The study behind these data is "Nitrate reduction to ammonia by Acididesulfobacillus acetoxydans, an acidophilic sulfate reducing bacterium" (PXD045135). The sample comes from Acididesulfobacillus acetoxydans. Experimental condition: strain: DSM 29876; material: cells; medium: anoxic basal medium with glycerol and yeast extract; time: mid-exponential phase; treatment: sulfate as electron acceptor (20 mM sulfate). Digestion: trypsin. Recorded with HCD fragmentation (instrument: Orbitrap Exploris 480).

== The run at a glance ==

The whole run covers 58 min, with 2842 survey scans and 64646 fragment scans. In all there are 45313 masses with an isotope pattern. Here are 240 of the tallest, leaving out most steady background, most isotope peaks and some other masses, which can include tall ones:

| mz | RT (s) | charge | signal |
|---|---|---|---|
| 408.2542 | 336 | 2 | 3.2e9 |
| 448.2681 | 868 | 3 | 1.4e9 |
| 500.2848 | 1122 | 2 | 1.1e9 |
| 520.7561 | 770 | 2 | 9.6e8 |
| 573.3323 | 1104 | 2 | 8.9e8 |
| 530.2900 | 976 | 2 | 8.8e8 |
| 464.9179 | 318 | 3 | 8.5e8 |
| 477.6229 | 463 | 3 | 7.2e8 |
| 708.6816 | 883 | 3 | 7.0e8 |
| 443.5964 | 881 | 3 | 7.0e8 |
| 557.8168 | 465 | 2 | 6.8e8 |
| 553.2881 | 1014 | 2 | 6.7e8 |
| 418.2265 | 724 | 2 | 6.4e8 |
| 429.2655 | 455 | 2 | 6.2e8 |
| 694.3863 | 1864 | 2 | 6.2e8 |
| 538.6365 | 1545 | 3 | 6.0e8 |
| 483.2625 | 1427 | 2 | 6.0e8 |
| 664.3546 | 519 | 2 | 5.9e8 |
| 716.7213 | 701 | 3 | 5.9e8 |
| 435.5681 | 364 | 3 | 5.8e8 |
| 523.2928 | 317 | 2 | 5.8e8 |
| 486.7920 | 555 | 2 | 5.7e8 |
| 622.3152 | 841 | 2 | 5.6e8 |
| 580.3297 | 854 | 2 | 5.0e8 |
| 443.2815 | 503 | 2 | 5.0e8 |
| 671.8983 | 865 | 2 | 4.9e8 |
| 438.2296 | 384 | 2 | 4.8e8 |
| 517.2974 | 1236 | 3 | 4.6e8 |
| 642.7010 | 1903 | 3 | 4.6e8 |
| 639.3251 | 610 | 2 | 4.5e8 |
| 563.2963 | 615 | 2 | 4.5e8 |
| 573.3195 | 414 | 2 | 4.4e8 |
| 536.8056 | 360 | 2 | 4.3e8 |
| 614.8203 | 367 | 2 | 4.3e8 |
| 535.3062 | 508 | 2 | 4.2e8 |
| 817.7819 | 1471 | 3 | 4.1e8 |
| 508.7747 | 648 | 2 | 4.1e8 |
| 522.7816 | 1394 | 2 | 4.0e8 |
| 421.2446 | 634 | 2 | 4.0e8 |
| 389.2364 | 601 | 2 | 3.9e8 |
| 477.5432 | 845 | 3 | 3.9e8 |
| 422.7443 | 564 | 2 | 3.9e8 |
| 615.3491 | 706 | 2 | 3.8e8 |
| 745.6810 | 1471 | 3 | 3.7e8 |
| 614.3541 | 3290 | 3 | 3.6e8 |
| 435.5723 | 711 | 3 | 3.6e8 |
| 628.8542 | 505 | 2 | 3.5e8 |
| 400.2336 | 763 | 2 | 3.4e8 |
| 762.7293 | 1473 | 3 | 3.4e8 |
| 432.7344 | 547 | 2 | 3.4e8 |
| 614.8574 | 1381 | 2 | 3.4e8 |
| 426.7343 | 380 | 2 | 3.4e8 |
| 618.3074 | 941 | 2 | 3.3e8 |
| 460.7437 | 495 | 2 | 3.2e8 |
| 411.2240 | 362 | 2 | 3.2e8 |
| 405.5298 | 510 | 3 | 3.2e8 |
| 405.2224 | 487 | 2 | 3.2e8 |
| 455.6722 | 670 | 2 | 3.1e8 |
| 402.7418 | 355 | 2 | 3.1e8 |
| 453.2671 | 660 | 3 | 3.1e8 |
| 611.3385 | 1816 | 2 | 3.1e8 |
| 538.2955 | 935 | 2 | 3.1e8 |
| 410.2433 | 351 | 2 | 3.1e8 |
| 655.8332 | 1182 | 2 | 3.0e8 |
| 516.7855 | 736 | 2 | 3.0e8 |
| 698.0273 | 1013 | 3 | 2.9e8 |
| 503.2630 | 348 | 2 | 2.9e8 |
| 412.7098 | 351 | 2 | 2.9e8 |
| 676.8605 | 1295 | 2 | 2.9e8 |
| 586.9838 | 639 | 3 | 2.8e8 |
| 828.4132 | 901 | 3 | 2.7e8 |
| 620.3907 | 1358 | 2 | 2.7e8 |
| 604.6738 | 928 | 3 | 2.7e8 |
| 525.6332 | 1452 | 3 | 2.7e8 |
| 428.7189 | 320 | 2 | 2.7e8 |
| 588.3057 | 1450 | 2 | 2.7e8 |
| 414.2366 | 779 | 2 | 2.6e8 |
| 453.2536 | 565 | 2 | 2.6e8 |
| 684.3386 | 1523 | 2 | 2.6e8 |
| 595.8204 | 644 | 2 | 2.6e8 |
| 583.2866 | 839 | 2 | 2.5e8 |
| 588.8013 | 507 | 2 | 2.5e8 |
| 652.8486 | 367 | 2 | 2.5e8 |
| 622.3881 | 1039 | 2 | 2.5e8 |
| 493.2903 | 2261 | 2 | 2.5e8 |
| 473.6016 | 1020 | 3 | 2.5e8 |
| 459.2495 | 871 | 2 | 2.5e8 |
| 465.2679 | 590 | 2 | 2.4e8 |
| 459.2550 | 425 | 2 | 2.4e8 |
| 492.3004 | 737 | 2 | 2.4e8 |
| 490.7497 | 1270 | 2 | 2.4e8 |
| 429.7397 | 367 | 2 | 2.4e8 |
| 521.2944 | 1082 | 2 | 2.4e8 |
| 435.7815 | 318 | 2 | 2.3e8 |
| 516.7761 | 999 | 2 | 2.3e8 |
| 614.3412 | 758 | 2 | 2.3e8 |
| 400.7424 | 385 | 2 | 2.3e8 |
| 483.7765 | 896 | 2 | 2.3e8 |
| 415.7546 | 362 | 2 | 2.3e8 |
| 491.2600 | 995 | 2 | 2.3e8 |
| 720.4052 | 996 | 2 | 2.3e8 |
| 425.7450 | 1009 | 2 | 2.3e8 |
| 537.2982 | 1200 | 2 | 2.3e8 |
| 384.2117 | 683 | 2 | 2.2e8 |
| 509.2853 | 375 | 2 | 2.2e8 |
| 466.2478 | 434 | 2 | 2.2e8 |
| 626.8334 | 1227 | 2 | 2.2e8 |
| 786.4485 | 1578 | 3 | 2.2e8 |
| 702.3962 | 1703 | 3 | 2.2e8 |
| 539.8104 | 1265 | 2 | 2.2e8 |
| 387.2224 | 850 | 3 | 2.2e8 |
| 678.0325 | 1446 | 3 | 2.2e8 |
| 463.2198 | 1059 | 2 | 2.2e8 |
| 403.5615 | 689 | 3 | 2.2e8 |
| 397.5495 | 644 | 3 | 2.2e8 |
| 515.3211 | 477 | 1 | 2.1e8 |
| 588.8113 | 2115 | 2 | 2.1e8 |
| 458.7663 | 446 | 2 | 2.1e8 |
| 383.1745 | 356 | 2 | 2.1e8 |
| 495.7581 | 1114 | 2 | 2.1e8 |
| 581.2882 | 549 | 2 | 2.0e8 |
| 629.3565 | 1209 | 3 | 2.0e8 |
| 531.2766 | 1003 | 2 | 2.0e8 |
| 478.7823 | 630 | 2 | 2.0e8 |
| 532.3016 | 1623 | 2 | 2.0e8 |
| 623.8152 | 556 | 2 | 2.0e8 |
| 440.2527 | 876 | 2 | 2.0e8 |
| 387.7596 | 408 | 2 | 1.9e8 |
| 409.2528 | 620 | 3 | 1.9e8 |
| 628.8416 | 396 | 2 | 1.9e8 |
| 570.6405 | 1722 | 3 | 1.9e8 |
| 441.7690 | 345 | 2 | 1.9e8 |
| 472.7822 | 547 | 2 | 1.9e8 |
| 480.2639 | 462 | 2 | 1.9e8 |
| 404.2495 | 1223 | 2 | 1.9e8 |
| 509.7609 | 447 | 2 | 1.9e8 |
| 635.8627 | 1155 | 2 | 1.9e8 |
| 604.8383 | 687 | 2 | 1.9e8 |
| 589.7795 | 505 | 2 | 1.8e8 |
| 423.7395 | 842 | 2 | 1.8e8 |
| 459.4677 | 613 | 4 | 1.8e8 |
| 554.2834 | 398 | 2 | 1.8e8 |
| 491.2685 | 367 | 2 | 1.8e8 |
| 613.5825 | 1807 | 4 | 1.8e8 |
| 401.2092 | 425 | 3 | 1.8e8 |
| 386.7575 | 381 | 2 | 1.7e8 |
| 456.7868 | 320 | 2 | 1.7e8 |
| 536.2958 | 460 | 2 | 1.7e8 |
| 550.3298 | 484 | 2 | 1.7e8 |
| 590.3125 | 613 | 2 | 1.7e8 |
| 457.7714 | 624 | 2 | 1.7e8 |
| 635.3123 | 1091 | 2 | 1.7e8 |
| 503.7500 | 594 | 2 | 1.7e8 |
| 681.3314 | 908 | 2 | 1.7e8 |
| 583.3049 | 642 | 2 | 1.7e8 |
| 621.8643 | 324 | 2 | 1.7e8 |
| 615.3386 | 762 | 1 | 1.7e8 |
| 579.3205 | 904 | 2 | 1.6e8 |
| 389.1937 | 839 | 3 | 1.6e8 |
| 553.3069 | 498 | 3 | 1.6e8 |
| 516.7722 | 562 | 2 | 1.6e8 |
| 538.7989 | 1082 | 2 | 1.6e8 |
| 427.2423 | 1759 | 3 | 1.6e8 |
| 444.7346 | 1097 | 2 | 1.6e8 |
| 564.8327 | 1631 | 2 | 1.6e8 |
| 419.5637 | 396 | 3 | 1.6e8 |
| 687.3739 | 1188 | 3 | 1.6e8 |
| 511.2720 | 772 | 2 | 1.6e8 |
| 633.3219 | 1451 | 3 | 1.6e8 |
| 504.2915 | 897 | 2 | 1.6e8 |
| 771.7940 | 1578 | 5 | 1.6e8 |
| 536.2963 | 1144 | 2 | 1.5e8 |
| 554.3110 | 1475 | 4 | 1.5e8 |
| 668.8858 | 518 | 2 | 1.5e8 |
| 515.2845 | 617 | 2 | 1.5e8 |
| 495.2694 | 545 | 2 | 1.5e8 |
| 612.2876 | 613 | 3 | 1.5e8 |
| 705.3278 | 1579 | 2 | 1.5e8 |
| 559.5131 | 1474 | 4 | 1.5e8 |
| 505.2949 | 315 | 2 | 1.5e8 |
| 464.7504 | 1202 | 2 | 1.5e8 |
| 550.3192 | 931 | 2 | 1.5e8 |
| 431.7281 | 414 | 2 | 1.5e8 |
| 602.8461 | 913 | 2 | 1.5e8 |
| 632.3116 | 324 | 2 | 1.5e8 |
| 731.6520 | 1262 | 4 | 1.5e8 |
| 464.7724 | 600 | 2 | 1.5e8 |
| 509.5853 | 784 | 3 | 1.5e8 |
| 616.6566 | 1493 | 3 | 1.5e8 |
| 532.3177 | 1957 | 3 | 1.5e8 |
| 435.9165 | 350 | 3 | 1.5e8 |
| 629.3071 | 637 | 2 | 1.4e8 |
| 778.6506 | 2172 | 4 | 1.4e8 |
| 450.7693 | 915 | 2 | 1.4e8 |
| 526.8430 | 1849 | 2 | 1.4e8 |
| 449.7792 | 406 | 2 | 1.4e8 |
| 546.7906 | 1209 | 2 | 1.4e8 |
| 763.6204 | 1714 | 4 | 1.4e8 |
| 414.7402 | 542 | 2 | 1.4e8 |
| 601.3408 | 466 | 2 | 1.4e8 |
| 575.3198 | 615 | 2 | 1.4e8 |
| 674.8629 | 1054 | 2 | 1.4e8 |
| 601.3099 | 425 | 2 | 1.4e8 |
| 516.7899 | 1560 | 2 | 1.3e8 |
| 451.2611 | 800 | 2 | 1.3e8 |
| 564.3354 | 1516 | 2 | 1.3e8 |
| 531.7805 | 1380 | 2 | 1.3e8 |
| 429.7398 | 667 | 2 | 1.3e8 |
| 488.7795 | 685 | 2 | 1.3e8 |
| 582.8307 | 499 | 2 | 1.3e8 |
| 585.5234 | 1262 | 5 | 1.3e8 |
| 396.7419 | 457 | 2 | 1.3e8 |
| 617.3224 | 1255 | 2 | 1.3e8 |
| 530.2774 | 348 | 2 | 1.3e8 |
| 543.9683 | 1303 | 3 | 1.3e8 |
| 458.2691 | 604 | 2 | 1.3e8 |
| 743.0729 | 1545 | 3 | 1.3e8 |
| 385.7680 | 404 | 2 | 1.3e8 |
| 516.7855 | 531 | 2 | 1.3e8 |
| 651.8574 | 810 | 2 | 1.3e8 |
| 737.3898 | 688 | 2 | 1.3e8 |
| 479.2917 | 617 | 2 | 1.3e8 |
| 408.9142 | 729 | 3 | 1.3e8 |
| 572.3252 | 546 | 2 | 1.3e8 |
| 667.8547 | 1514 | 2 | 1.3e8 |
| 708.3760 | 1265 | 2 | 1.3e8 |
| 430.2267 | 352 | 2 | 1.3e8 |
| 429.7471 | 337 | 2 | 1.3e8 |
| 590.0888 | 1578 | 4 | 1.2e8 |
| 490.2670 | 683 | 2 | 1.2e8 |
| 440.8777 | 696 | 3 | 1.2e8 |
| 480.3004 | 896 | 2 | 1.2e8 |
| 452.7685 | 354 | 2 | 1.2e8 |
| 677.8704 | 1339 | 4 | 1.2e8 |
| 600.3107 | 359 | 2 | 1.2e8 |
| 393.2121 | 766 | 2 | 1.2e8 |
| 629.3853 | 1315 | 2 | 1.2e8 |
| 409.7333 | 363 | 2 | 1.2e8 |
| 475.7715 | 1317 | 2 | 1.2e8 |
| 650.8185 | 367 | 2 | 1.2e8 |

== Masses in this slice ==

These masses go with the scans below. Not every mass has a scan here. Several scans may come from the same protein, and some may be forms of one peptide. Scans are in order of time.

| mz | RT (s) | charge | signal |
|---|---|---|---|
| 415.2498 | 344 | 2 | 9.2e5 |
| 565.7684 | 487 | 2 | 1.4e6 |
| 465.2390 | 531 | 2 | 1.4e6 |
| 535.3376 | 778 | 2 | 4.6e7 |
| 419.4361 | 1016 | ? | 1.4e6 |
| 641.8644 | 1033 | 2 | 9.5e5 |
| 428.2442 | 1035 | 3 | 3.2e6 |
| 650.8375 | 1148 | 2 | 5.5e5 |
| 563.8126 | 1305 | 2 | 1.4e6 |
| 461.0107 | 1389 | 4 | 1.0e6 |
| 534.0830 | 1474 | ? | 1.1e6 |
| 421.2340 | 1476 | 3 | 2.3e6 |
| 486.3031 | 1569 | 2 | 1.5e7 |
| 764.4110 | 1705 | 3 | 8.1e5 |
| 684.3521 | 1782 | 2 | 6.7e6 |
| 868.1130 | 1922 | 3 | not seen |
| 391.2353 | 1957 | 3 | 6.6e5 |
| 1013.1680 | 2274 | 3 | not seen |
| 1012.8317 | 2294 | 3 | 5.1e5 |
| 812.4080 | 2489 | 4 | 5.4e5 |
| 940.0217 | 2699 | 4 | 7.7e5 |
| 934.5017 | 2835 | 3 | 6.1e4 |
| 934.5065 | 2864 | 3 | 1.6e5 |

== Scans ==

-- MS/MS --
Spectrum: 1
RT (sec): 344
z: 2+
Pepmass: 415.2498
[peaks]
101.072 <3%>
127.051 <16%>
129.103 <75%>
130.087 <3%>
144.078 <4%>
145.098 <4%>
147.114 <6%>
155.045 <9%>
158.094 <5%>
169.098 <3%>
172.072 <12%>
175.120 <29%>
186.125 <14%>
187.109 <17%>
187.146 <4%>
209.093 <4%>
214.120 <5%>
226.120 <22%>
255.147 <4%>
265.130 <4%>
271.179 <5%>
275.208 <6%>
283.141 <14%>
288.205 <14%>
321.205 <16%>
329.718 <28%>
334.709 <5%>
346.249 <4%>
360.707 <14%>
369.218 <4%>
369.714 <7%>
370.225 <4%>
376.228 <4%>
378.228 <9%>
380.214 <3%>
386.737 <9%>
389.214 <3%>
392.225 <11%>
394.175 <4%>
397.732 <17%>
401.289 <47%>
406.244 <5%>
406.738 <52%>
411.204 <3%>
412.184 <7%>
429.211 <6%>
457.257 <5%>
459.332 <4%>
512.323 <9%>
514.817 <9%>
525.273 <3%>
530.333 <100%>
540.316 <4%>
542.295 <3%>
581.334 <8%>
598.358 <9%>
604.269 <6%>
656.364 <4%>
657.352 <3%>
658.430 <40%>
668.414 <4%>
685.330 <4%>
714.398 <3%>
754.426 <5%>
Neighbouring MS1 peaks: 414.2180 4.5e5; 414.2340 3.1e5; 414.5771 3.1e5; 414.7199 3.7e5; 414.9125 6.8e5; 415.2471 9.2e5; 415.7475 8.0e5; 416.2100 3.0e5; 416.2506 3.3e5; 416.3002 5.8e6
Proposed peptide: GNKEILR [very high, 99%]
From: NADH-quinone oxidoreductase (DEACI_0889, A0A8S0WHH3)
Peak assignments:
144.078,a2
155.045,b2-NH3
158.094,y1-NH3
172.072,b2
175.120,y1
271.179,y2-NH3
283.141,b3-NH3
288.205,y2
321.205,y5-NH3++
329.718,y5++
378.228,y6-NH3++
386.737,y6++
401.289,y3
406.244,parent-H2O++
406.738,parent-NH3++
411.204,b4-H2O
412.184,b4-NH3
429.211,b4
512.323,y4-H2O
525.273,b5-NH3
530.333,y4
542.295,b5
658.430,y5

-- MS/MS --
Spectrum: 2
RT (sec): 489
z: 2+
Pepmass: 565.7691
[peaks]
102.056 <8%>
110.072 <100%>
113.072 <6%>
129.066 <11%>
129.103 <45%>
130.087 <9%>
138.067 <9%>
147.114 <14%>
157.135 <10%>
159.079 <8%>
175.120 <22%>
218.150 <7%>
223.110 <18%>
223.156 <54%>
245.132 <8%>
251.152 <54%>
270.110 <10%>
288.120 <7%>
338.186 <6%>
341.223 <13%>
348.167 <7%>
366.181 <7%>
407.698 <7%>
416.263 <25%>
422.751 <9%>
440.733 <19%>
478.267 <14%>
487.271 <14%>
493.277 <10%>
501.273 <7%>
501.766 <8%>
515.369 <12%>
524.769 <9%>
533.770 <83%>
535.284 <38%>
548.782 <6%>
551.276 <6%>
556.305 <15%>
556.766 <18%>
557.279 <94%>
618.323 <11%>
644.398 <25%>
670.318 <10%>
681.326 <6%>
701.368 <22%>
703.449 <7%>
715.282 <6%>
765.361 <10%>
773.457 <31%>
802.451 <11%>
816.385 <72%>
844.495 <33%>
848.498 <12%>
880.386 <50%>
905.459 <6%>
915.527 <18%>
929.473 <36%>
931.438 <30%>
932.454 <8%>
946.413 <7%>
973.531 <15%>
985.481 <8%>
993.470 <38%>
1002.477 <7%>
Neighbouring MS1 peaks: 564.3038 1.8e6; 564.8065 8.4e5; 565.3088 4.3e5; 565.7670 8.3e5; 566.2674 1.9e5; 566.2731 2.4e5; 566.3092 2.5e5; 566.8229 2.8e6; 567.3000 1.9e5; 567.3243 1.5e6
Proposed peptide: HLDM[Oxidation]SDLQR [very high, 99%]
From: 8-amino-7-oxononanoate synthase (DEACI_1361, A0A8S0W2I6)
Peak assignments:
110.072,imm(H)
175.120,y1
223.156,a2
251.152,b2
338.186,a3
348.167,b3-H2O
366.181,b3
416.263,y3
533.770,parent-CH4SO++
556.766,parent-H2O++
618.323,y5
715.282,b6
765.361,y6
816.385,y7-CH4SO
880.386,y7
929.473,y8-CH4SO
993.470,y8
Likely co-fragmented peptide: GTEAEEVIRK (2+, m/z 566.31): y1 147.114, b2 159.079, b3 288.120, y4 515.369, y6 773.457, y7 844.495, y8 973.531

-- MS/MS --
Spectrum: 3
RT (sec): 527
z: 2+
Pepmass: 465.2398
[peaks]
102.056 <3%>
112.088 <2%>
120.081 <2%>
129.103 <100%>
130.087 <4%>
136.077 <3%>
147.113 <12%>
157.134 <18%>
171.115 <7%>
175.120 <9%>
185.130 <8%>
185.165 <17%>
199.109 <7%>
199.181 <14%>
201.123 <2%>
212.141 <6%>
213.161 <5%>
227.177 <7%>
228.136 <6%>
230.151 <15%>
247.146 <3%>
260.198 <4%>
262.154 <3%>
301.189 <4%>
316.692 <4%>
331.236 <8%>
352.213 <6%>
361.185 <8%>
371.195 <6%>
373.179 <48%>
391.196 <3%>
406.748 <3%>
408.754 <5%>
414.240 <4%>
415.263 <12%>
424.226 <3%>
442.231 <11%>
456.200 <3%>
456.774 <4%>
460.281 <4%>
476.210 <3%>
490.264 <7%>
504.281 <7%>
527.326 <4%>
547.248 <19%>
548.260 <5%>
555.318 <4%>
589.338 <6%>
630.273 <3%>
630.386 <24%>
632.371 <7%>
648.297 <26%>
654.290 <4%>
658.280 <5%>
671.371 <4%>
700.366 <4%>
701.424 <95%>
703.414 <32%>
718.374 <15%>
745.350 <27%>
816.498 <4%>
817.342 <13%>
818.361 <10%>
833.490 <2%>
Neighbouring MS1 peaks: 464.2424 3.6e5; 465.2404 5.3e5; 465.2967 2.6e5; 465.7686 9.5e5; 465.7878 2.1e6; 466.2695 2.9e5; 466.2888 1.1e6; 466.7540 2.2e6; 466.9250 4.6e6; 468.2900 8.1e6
Proposed peptide: ALPTADGER [very high, 99%]
From: FAD dependent oxidoreductase (DEACI_2803, A0A8S0W4I1)
Peak assignments:
102.056,imm(E)
112.088,imm(R-NH3)
157.134,a2
175.120,y1
185.130,b2
361.185,y3
373.179,y7++
476.210,y4
547.248,y5
648.297,y6
745.350,y7
Likely co-fragmented peptide: TKAGIEALK (2+, m/z 465.79): y1 147.113, b2 230.151, y2 260.198, b3 301.189, y3 331.236, y4 460.281, y6 630.386, b7 671.371, y7 701.424

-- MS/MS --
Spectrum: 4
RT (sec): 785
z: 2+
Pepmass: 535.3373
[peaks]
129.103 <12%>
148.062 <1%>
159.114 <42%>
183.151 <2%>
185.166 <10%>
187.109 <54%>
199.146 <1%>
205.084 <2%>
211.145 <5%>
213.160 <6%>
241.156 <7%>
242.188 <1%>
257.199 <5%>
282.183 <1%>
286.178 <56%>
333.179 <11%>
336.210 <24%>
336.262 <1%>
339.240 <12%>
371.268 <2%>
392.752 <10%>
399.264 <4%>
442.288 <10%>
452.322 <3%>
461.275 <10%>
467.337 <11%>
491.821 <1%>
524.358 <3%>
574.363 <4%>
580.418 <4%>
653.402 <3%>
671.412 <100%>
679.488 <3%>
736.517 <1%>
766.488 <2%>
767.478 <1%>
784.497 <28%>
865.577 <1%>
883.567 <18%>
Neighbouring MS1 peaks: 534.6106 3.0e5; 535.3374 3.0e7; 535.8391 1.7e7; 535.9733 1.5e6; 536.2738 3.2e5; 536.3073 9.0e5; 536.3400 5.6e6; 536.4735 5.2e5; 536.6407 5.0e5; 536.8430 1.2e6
Proposed peptide: SVVLPLKKGE [very high, 99%]
From: NADH-quinone oxidoreductase (DEACI_0889, A0A8S0WHH3)
Peak assignments:
148.062,y1
159.114,a2
183.151,int(LP-CO)
185.166,int(VL-CO)
187.109,b2
199.146,int(VV)
205.084,y2
211.145,int(LP)
213.160,int(VL)
242.188,int(LK)
257.199,int(KK)
286.178,b3
333.179,y3
336.210,y6++
339.240,int(PLK)
371.268,a4
392.752,y7++
399.264,b4
442.288,y8++
461.275,y4
467.337,int(PLKK)
491.821,y9++
524.358,int(PLKKG)
574.363,y5
653.402,y6-H2O
671.412,y6
766.488,y7-H2O
767.478,y7-NH3
784.497,y7
883.567,y8

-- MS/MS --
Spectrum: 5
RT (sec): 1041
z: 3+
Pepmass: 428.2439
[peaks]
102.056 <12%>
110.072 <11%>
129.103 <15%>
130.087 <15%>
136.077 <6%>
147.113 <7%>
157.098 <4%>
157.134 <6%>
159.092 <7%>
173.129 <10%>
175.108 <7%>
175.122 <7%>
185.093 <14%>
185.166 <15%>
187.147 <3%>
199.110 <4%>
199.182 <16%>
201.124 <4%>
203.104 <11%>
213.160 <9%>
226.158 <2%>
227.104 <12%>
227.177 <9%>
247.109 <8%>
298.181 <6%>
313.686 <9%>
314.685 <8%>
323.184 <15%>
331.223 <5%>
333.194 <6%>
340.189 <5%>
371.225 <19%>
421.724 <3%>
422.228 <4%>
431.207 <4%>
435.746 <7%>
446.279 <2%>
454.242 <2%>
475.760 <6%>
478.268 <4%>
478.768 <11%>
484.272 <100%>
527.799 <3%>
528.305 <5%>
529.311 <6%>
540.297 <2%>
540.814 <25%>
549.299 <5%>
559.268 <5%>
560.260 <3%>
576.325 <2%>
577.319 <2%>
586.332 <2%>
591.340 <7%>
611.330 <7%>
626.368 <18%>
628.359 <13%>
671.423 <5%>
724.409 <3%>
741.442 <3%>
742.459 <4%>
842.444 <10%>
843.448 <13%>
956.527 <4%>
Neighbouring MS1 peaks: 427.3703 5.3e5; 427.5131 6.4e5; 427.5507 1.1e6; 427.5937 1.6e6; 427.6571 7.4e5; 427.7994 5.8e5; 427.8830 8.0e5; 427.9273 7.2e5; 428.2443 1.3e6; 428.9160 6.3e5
Proposed peptide: TTLPELPAERR [very high, 99%]
From: Aspartyl/glutamyl-tRNA(Asn/Gln) amidotransferase subunit B (gatB, A0A8S0WQ50)
Peak assignments:
102.056,imm(E)
175.108,a2
175.122,y1
185.093,b2-H2O
199.110,int(PE-CO)
203.104,b2
227.104,int(PE)
298.181,b3-H2O
314.685,y5++
323.184,y8+++
331.223,y2
340.189,int(LPE)
371.225,y6++
435.746,y7++
454.242,int(PAER)
475.760,y8-NH3++
484.272,y8++
540.814,y9++
591.340,y10++
611.330,y5-NH3
628.359,y5
724.409,y6-NH3
741.442,y6

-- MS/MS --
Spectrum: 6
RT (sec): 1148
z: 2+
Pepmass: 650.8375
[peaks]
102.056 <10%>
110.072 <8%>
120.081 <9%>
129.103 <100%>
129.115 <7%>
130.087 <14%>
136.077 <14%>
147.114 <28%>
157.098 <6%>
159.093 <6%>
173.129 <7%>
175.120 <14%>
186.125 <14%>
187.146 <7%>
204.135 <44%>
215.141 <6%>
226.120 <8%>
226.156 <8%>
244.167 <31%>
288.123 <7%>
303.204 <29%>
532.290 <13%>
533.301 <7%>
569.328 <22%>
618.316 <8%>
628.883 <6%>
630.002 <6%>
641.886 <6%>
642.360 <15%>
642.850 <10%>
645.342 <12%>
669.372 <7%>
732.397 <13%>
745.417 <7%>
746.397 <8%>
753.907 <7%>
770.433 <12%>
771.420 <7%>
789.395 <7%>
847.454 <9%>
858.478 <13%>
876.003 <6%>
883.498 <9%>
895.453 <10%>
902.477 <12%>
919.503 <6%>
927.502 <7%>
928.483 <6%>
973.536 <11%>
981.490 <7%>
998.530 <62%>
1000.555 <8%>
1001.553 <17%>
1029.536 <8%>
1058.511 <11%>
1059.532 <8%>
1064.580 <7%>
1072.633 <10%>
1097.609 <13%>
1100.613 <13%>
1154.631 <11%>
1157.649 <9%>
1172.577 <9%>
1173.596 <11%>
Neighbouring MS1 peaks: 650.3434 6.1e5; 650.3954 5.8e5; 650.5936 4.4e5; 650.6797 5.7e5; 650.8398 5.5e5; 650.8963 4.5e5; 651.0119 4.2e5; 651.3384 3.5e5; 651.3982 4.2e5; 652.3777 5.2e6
Proposed peptide: KNYYYPDLPK [very high, 99%]
From: Aspartyl/glutamyl-tRNA(Asn/Gln) amidotransferase subunit B (gatB, A0A8S0WQ50)
Peak assignments:
129.103,y1-H2O
130.087,y1-NH3
136.077,imm(Y)
147.114,y1
226.120,b2-NH3
226.156,y2-H2O
244.167,y2
569.328,y5
732.397,y6
895.453,y7
1058.511,y8
1172.577,y9
Likely co-fragmented peptide: RVNLGETLDVGK (2+, m/z 650.87): y2 204.135, y3 303.204, b6 669.372, b8 883.498, b9 998.530

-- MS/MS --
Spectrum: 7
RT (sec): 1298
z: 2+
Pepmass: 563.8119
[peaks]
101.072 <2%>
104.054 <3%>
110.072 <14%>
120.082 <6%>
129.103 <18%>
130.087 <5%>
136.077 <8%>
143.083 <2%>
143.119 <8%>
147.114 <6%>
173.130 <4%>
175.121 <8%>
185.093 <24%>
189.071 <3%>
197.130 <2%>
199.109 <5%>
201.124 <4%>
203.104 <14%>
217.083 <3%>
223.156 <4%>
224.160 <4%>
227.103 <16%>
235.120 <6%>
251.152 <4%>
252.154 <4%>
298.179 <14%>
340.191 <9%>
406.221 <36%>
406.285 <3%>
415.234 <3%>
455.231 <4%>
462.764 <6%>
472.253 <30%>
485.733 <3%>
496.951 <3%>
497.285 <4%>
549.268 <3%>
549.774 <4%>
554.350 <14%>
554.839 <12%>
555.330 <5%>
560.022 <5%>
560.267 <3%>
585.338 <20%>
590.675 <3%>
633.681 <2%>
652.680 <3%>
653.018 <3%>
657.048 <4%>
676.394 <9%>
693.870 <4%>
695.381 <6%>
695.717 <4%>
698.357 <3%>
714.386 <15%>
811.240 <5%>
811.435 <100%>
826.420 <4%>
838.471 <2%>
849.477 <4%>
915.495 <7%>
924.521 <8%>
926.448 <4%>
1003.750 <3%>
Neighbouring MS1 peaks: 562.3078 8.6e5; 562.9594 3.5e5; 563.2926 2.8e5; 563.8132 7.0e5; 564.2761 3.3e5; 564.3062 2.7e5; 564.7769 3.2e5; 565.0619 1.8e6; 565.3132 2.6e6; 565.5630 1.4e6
Compared with scan 5, the neutral mass is about 156.10 Da lighter. The peaks in common include that scan's b2 and y1. Shifted by that mass, divided by the ion's charge: scan 5's y5 to 472.253 (y4 here), y6 to 585.338 (y5 here), y8++ to 406.221 (y7++ here), y9++ to 462.764 (y8++ here).
Proposed peptide: TTLPELPAER [very high, 99%]
From: Aspartyl/glutamyl-tRNA(Asn/Gln) amidotransferase subunit B (gatB, A0A8S0WQ50)
Peak assignments:
175.121,y1
185.093,b2-H2O
199.109,int(PE-CO)
203.104,b2
227.103,int(PE)
298.179,b3-H2O
340.191,int(LPE)
406.221,y7++
455.231,y4-NH3
462.764,y8++
472.253,y4
585.338,y5
714.386,y6
811.435,y7
924.521,y8

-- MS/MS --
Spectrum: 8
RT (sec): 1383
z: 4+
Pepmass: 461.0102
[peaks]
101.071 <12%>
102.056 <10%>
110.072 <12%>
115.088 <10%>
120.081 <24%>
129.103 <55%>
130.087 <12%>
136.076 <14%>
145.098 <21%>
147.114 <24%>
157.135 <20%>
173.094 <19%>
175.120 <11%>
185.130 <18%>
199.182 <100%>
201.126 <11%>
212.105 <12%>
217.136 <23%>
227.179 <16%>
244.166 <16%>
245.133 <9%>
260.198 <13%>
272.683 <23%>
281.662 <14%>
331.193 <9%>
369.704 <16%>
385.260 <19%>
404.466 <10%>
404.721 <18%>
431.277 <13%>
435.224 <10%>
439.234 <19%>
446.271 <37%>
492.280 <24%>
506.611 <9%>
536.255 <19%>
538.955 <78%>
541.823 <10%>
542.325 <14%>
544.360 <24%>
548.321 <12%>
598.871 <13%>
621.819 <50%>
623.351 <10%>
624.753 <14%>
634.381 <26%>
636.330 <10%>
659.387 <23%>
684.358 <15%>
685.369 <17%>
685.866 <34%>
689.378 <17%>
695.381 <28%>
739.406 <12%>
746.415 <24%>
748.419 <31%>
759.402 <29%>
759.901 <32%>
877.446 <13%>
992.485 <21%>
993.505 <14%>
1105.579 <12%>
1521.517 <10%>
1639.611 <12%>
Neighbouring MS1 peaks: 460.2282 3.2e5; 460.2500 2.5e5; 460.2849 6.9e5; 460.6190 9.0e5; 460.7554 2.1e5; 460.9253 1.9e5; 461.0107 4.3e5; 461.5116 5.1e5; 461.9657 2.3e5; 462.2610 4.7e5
Proposed peptide: IIPFKHLDMSDLQRK [very high, 99%]
From: 8-amino-7-oxononanoate synthase (DEACI_1361, A0A8S0W2I6)
Peak assignments:
101.071,imm(Q)
110.072,imm(H)
120.081,imm(F)
129.103,y1-H2O
130.087,y1-NH3
147.114,y1
199.182,a2
227.179,b2
272.683,y4++
404.466,y13++++
404.721,y13++++ iso1
431.277,y3
439.234,y7++
506.611,y12+++
538.955,y13+++
544.360,y4
621.819,y10++
659.387,y5
685.866,y11++
746.415,y6
759.402,y12++
759.901,y12++ iso1
992.485,y8
1105.579,y9

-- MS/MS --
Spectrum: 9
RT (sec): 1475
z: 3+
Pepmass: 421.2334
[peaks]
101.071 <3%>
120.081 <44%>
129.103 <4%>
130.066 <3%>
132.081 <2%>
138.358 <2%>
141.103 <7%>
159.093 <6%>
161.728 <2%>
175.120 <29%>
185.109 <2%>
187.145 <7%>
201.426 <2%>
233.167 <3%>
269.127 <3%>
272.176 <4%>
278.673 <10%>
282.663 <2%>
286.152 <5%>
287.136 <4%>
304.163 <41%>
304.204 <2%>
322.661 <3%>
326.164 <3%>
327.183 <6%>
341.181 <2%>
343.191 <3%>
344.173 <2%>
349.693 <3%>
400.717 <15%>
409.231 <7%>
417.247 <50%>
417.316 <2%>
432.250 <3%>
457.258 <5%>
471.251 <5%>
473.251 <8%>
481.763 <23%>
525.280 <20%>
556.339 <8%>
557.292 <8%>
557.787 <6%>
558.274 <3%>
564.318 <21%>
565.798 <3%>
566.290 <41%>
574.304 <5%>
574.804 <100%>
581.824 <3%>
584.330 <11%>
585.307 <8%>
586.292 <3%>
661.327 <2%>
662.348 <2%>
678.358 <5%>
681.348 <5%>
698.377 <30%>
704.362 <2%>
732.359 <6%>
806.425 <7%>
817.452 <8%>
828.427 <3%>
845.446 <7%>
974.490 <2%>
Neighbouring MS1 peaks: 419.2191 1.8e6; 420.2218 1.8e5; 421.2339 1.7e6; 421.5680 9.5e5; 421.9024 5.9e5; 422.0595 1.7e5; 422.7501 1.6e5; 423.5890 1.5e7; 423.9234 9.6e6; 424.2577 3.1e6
Proposed peptide: LWRGANFLER [very high, 99%]
From: NADH-quinone oxidoreductase (DEACI_0889, A0A8S0WHH3)
Peak assignments:
120.081,imm(F)
159.093,imm(W)
175.120,y1
272.176,a2
282.663,y4++
286.152,y2-H2O
287.136,y2-NH3
304.163,y2
341.181,b6-NH3++
343.191,int(WR)
349.693,b6++
417.247,y3
471.251,b8-NH3++
473.251,y8-NH3++
481.763,y8++
556.339,a5
564.318,y4
565.798,y9-H2O++
566.290,y9-NH3++
574.804,y9++
584.330,b5
661.327,y5-NH3
678.358,y5
681.348,b6-NH3
698.377,b6
806.425,y7
817.452,a7
828.427,b7-NH3
845.446,b7

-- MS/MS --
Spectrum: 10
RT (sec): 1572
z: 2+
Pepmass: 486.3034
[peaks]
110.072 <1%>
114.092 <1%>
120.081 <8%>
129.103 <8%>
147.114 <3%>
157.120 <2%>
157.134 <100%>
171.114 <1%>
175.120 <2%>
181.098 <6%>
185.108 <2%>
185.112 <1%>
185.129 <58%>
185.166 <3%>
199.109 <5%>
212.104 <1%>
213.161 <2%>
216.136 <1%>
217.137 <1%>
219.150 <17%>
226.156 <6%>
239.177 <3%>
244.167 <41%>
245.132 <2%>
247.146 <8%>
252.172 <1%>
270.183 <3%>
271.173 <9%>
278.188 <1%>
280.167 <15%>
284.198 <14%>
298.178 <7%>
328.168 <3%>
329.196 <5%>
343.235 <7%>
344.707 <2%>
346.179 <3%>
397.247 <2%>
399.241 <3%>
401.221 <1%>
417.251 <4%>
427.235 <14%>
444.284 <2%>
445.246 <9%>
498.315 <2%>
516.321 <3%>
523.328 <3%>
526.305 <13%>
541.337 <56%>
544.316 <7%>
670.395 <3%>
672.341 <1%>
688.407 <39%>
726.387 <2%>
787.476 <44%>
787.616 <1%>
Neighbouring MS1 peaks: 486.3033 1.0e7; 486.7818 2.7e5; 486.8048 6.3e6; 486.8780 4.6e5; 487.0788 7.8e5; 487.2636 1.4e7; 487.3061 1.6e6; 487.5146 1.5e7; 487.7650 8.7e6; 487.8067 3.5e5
Proposed peptide: AIVFPTVPK [very high, 99%]
From: 8-amino-7-oxononanoate synthase (DEACI_1361, A0A8S0W2I6)
Peak assignments:
120.081,imm(F)
129.103,y1-H2O
147.114,y1
157.134,a2
171.114,int(PT-CO)
181.098,int(PT-H2O)
185.129,b2
185.166,int(IV-CO)
199.109,int(PT)
213.161,int(IV)
217.137,int(FP-CO)
219.150,int(VF-CO)
226.156,y2-H2O
244.167,y2
245.132,int(FP)
247.146,int(VF)
271.173,y5++
280.167,int(PTV-H2O)
284.198,b3
298.178,int(PTV)
328.168,int(FPT-H2O)
343.235,y3
344.707,y6++
346.179,int(FPT)
444.284,y4
445.246,int(VFPT)
523.328,y5-H2O
541.337,y5
670.395,y6-H2O
688.407,y6
787.476,y7

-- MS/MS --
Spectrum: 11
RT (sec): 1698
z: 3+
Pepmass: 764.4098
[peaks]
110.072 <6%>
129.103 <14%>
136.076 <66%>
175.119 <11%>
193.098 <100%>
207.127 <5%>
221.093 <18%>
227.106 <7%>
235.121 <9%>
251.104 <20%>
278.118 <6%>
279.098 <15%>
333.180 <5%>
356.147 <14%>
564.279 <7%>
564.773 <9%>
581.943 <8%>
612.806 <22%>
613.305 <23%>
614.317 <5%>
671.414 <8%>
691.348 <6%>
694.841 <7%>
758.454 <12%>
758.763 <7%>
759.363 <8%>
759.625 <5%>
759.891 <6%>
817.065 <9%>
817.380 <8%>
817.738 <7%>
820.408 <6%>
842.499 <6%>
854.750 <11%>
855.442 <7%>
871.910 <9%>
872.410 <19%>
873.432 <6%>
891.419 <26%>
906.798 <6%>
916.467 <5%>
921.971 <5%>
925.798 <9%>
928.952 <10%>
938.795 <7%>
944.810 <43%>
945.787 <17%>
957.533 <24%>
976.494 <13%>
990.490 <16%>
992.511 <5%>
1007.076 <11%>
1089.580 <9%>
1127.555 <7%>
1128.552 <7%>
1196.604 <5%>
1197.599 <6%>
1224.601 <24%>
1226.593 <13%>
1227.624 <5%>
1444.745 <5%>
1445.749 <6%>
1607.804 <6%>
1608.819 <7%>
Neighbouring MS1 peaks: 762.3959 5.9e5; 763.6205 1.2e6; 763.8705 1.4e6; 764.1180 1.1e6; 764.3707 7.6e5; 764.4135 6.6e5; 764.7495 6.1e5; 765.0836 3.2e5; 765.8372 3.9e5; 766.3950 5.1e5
Proposed peptide: DYVTESLEERSVVLPLKKGE [high, 90%]
From: NADH-quinone oxidoreductase (DEACI_0889, A0A8S0WHH3)
Peak assignments:
136.076,imm(Y)
251.104,a2
279.098,b2
333.180,y3
671.414,y6
842.499,y15++
957.533,y17++
1007.076,y18++
Likely co-fragmented peptide: GYGGGVIGRYTDLPEEYPHVAEFHTMR (4+, m/z 763.62): y1 175.119, b2 221.093, b3 278.118, y7 891.419, y8 990.490, y9 1127.555, y10 1224.601

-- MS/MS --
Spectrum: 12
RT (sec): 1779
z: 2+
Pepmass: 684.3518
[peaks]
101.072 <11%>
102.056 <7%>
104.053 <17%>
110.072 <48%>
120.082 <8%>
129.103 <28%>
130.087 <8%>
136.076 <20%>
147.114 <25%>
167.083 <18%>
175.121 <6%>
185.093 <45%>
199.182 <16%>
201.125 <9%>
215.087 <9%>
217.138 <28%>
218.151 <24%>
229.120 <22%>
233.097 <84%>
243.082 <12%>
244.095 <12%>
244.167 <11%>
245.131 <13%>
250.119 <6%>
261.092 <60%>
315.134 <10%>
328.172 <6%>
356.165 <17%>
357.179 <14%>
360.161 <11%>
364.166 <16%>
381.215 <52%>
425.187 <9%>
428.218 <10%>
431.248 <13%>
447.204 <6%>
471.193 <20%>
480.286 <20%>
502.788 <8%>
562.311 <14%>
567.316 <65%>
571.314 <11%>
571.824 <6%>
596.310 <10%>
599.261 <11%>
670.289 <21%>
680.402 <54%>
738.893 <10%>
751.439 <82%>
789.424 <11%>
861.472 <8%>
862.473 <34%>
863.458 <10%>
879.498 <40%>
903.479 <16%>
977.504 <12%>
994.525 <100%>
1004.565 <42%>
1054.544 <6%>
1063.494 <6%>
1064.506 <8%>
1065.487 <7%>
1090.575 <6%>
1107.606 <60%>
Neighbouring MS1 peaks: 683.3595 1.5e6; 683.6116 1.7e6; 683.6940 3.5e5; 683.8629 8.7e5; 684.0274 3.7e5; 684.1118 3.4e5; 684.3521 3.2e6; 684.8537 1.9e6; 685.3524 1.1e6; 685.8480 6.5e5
Proposed peptide: EMLDQALSVYAK [very high, 99%]
From: 8-amino-7-oxononanoate synthase (DEACI_1361, A0A8S0W2I6)
Peak assignments:
101.072,imm(Q)
102.056,a1
104.053,imm(M)
129.103,y1-H2O
130.087,y1-NH3
136.076,imm(Y)
147.114,y1
201.125,y2-NH3
217.138,int(ML-CO)
218.151,y2
229.120,int(LD)
233.097,a2
243.082,b2-H2O
244.095,int(DQ)
245.131,int(ML)
261.092,b2
315.134,int(DQA)
356.165,b3-H2O
357.179,int(LDQ)
360.161,int(MLD)
381.215,y3
428.218,int(LDQA)
431.248,y8-H2O++
471.193,b4-H2O
480.286,y4
567.316,y5
670.289,b6-H2O
680.402,y6
751.439,y7
862.473,y8-NH3
879.498,y8
977.504,y9-NH3
994.525,y9
1090.575,y10-NH3
1107.606,y10

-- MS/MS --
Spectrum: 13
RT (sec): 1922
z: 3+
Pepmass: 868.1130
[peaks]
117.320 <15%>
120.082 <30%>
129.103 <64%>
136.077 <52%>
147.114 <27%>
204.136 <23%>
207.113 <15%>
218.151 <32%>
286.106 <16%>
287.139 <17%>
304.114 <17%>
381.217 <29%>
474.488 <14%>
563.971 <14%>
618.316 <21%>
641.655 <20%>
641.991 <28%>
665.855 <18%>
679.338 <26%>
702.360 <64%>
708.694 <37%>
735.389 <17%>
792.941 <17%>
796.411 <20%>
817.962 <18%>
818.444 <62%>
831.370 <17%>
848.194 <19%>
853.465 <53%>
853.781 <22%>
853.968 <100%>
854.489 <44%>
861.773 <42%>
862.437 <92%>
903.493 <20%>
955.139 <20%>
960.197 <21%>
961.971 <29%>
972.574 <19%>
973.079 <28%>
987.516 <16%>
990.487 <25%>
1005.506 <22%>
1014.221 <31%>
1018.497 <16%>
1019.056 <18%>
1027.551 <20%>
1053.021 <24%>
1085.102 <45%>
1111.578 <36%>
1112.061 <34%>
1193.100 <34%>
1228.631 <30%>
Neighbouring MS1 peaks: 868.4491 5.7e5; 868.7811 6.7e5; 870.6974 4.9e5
Relative to scan 12, the neutral mass is about 1234.63 Da heavier. The peaks in common include scan 12's y1, y2 and y3.
Proposed peptide: VRNMPTAAHTREMLDQALSVYAK [high, 90%]
From: 8-amino-7-oxononanoate synthase (DEACI_1361, A0A8S0W2I6)
Peak assignments:
120.082,b2-NH3++
129.103,y1-H2O
136.077,imm(Y)
147.114,y1
218.151,y2
381.217,y3
618.316,b11++
796.411,b14-NH3++
862.437,b15++
961.971,b17++
1018.497,b18++
1053.021,b19-H2O++
1111.578,b20++
1193.100,b21++
1228.631,b22++

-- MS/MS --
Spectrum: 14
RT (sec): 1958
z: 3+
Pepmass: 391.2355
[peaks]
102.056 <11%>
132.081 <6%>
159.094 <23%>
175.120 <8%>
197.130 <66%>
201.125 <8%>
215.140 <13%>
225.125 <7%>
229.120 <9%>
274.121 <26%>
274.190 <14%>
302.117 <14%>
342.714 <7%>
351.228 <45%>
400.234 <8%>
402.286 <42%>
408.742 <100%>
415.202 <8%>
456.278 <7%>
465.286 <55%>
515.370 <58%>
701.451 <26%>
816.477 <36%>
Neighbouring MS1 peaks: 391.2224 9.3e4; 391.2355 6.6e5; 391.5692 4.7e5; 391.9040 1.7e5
Proposed peptide: ELIDWLKVR [very high, 99%]
From: 8-amino-7-oxononanoate synthase (DEACI_1361, A0A8S0W2I6)
Peak assignments:
102.056,a1
159.094,imm(W)
175.120,y1
201.125,int(ID-CO)
215.140,a2
225.125,b2-H2O
229.120,int(ID)
274.121,int(DW-CO)
274.190,y2
302.117,int(DW)
342.714,y5-NH3++
351.228,y5++
400.234,y6-NH3++
402.286,y3
408.742,y6++
415.202,int(IDW)
456.278,y7-H2O++
465.286,y7++
515.370,y4
701.451,y5
816.477,y6

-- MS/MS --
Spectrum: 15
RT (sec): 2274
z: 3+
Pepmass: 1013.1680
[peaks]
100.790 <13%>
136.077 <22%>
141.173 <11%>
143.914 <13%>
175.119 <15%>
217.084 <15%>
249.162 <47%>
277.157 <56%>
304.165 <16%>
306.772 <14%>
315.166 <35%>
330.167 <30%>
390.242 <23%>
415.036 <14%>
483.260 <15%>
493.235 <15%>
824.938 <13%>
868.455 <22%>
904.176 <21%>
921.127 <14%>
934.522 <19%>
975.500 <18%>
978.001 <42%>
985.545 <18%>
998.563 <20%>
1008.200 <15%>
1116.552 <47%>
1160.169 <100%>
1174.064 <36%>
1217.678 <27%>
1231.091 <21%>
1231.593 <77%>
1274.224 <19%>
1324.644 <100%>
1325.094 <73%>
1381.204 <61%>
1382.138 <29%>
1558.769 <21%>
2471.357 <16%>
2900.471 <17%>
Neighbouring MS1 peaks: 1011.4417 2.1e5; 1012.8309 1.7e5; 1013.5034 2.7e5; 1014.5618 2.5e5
Proposed peptide: no reliable match

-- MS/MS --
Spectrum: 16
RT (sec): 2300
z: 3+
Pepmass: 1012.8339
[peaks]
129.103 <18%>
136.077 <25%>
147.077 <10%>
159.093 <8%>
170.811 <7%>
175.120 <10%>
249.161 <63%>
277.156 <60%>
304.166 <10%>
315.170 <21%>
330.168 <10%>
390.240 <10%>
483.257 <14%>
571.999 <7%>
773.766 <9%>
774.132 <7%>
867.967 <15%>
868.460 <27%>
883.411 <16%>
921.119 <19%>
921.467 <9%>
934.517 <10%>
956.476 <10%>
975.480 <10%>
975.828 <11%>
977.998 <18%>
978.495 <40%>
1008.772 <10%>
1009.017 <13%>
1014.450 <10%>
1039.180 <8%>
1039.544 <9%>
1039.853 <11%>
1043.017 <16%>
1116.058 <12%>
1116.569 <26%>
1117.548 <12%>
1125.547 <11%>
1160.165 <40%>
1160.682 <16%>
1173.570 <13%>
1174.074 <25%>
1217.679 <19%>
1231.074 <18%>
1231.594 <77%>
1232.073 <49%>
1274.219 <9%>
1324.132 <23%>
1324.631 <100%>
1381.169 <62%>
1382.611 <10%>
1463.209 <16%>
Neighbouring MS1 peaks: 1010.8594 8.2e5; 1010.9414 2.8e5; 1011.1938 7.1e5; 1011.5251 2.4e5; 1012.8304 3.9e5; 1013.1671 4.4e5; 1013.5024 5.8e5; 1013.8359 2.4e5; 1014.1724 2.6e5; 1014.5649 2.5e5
Proposed peptide: IYLWDDFEGYPLRKDYVTESLEER [high, 90%]
From: NADH-quinone oxidoreductase (DEACI_0889, A0A8S0WHH3)
Peak assignments:
136.077,imm(Y)
159.093,imm(W)
175.120,y1
249.161,a2
277.156,b2
304.166,y2
330.168,int(VTE)
390.240,b3
867.967,y14++
956.476,b15++
977.998,y16++
978.495,y16++ iso1
1116.058,y18++
1116.569,y18++ iso1
1125.547,y9
1173.570,y19++
1174.074,y19++ iso1
1231.074,y20++
1324.132,y21++

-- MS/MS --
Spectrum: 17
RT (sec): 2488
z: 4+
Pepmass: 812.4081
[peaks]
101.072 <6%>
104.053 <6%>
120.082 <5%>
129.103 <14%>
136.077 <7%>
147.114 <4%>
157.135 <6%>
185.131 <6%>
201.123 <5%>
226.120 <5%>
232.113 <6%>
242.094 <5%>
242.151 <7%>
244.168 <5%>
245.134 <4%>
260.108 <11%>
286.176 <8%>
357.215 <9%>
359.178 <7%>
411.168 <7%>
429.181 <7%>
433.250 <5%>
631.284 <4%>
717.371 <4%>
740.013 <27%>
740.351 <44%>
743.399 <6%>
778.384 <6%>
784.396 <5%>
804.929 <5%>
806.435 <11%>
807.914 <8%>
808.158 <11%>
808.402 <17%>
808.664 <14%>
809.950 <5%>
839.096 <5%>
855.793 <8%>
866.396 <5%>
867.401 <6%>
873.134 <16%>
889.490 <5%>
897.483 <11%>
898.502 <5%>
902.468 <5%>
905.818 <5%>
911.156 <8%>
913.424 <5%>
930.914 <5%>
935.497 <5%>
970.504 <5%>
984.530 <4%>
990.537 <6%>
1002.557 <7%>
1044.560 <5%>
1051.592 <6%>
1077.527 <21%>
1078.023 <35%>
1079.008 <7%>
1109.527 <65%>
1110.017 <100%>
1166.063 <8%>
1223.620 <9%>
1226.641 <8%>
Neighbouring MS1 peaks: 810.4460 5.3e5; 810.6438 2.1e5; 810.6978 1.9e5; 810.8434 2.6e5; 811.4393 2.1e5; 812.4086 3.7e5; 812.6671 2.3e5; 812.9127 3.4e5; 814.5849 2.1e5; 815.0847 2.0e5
Proposed peptide: no peptide assigned

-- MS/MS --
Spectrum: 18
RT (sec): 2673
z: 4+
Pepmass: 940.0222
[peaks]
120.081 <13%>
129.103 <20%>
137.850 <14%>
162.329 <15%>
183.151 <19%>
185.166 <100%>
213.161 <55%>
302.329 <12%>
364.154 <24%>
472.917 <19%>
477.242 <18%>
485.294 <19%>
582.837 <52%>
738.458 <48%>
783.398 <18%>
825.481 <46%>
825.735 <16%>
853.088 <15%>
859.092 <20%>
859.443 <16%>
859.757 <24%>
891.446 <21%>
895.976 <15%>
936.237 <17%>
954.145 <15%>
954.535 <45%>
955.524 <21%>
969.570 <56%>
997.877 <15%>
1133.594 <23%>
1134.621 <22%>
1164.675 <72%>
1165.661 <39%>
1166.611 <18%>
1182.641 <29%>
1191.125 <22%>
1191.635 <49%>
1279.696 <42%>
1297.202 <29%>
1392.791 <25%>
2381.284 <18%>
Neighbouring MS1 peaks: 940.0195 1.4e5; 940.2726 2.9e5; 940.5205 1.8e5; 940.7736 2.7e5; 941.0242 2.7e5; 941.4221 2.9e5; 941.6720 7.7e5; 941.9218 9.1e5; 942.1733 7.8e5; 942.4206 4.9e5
Proposed peptide: VLSEFLTTNLEDLKSKGLYNVIDPLESPNGPLIK [high, 90%]
From: 8-amino-7-oxononanoate synthase (DEACI_1361, A0A8S0W2I6)
Peak assignments:
120.081,imm(F)
129.103,y1-H2O
185.166,a2
213.161,b2
364.154,int(SEF)
582.837,y11++
738.458,y7
825.481,y8
954.535,y9
1133.594,b20++
1164.675,y11
1166.611,b32+++
1279.696,y12
1297.202,b23++
1392.791,y13

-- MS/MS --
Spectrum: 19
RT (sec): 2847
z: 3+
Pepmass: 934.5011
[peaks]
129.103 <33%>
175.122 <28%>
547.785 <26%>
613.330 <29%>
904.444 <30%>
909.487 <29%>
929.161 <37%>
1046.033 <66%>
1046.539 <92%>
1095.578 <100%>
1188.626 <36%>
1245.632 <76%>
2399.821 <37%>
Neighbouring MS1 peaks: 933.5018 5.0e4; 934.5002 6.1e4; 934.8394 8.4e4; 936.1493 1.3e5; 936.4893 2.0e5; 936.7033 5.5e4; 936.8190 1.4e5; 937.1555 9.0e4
Proposed peptide: VLVNWVTGDFLRLLNANQQSAAESR [high, 90%]
From: Aspartyl/glutamyl-tRNA(Asn/Gln) amidotransferase subunit B (gatB, A0A8S0WQ50)
Peak assignments:
175.122,y1
909.487,y16++
1046.033,y19++
1046.539,y19++ iso1
1095.578,y20++
1188.626,y21++
1245.632,y22++

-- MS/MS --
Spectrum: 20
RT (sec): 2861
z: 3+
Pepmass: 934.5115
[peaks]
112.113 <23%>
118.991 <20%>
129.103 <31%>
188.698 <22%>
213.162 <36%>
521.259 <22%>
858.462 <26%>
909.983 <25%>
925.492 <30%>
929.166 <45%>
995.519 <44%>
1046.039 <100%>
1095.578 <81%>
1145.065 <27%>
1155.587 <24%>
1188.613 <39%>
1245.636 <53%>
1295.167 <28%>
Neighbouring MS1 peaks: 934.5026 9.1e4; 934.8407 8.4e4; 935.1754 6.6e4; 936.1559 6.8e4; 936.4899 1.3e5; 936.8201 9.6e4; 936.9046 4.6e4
Same precursor as scan 19 and at about the same time. The peaks in common include scan 19's y19++, y20++, y21++ and y22++.
Proposed peptide: VLVNWVTGDFLRLLNANQQSAAESR [high, 90%]
From: Aspartyl/glutamyl-tRNA(Asn/Gln) amidotransferase subunit B (gatB, A0A8S0WQ50)
Peak assignments:
213.162,b2
995.519,y18++
1046.039,y19++
1095.578,y20++
1188.613,y21++
1245.636,y22++
1295.167,y23++

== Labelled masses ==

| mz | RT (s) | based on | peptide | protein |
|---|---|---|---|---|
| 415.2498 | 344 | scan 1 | GNKEILR | NADH-quinone oxidoreductase (A0A8S0WHH3) |
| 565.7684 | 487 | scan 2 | HLDM[Oxidation]SDLQR | 8-amino-7-oxononanoate synthase (A0A8S0W2I6) |
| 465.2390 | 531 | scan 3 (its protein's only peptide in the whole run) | ALPTADGER | FAD dependent oxidoreductase (A0A8S0W4I1) (rests on one peptide) |
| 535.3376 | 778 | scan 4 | SVVLPLKKGE | NADH-quinone oxidoreductase (A0A8S0WHH3) |
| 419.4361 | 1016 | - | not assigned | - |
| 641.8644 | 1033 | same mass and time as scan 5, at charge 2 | TTLPELPAERR | gatB |
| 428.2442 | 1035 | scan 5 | TTLPELPAERR | gatB |
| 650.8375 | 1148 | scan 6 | KNYYYPDLPK | gatB |
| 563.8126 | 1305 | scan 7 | TTLPELPAER | gatB |
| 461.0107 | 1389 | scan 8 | IIPFKHLDMSDLQRK | 8-amino-7-oxononanoate synthase (A0A8S0W2I6) |
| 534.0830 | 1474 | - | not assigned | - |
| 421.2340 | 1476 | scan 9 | LWRGANFLER | NADH-quinone oxidoreductase (A0A8S0WHH3) |
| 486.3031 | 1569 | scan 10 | AIVFPTVPK | 8-amino-7-oxononanoate synthase (A0A8S0W2I6) |
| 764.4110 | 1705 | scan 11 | DYVTESLEERSVVLPLKKGE | NADH-quinone oxidoreductase (A0A8S0WHH3) |
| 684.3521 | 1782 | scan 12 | EMLDQALSVYAK | 8-amino-7-oxononanoate synthase (A0A8S0W2I6) |
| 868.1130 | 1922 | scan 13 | VRNMPTAAHTREMLDQALSVYAK | 8-amino-7-oxononanoate synthase (A0A8S0W2I6) |
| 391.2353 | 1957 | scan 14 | ELIDWLKVR | 8-amino-7-oxononanoate synthase (A0A8S0W2I6) |
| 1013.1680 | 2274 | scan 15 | not assigned | - |
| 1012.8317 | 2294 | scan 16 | IYLWDDFEGYPLRKDYVTESLEER | NADH-quinone oxidoreductase (A0A8S0WHH3) |
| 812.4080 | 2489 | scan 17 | not assigned | - |
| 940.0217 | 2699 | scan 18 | VLSEFLTTNLEDLKSKGLYNVIDPLESPNGPLIK | 8-amino-7-oxononanoate synthase (A0A8S0W2I6) |
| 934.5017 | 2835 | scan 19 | VLVNWVTGDFLRLLNANQQSAAESR | gatB |
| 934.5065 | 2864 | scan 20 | VLVNWVTGDFLRLLNANQQSAAESR | gatB |

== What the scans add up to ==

- Scans 1, 4, 9, 11 and 16: 5 peptides of NADH-quinone oxidoreductase (DEACI_0889, A0A8S0WHH3). These scans cover residues 2-8, 102-111 and 130-163 of its 163 residues.
- Scans 2, 8, 10, 12, 13, 14 and 18: 7 peptides of 8-amino-7-oxononanoate synthase (DEACI_1361, A0A8S0W2I6). These scans cover residues 5-38, 150-164, 258-266, 353-361 and 366-388 of its 396 residues.
- Scans 5, 6, 7, 19 and 20: 4 peptides of Aspartyl/glutamyl-tRNA(Asn/Gln) amidotransferase subunit B (gatB, A0A8S0WQ50). These scans cover residues 83-92, 300-310 and 348-372 of its 482 residues.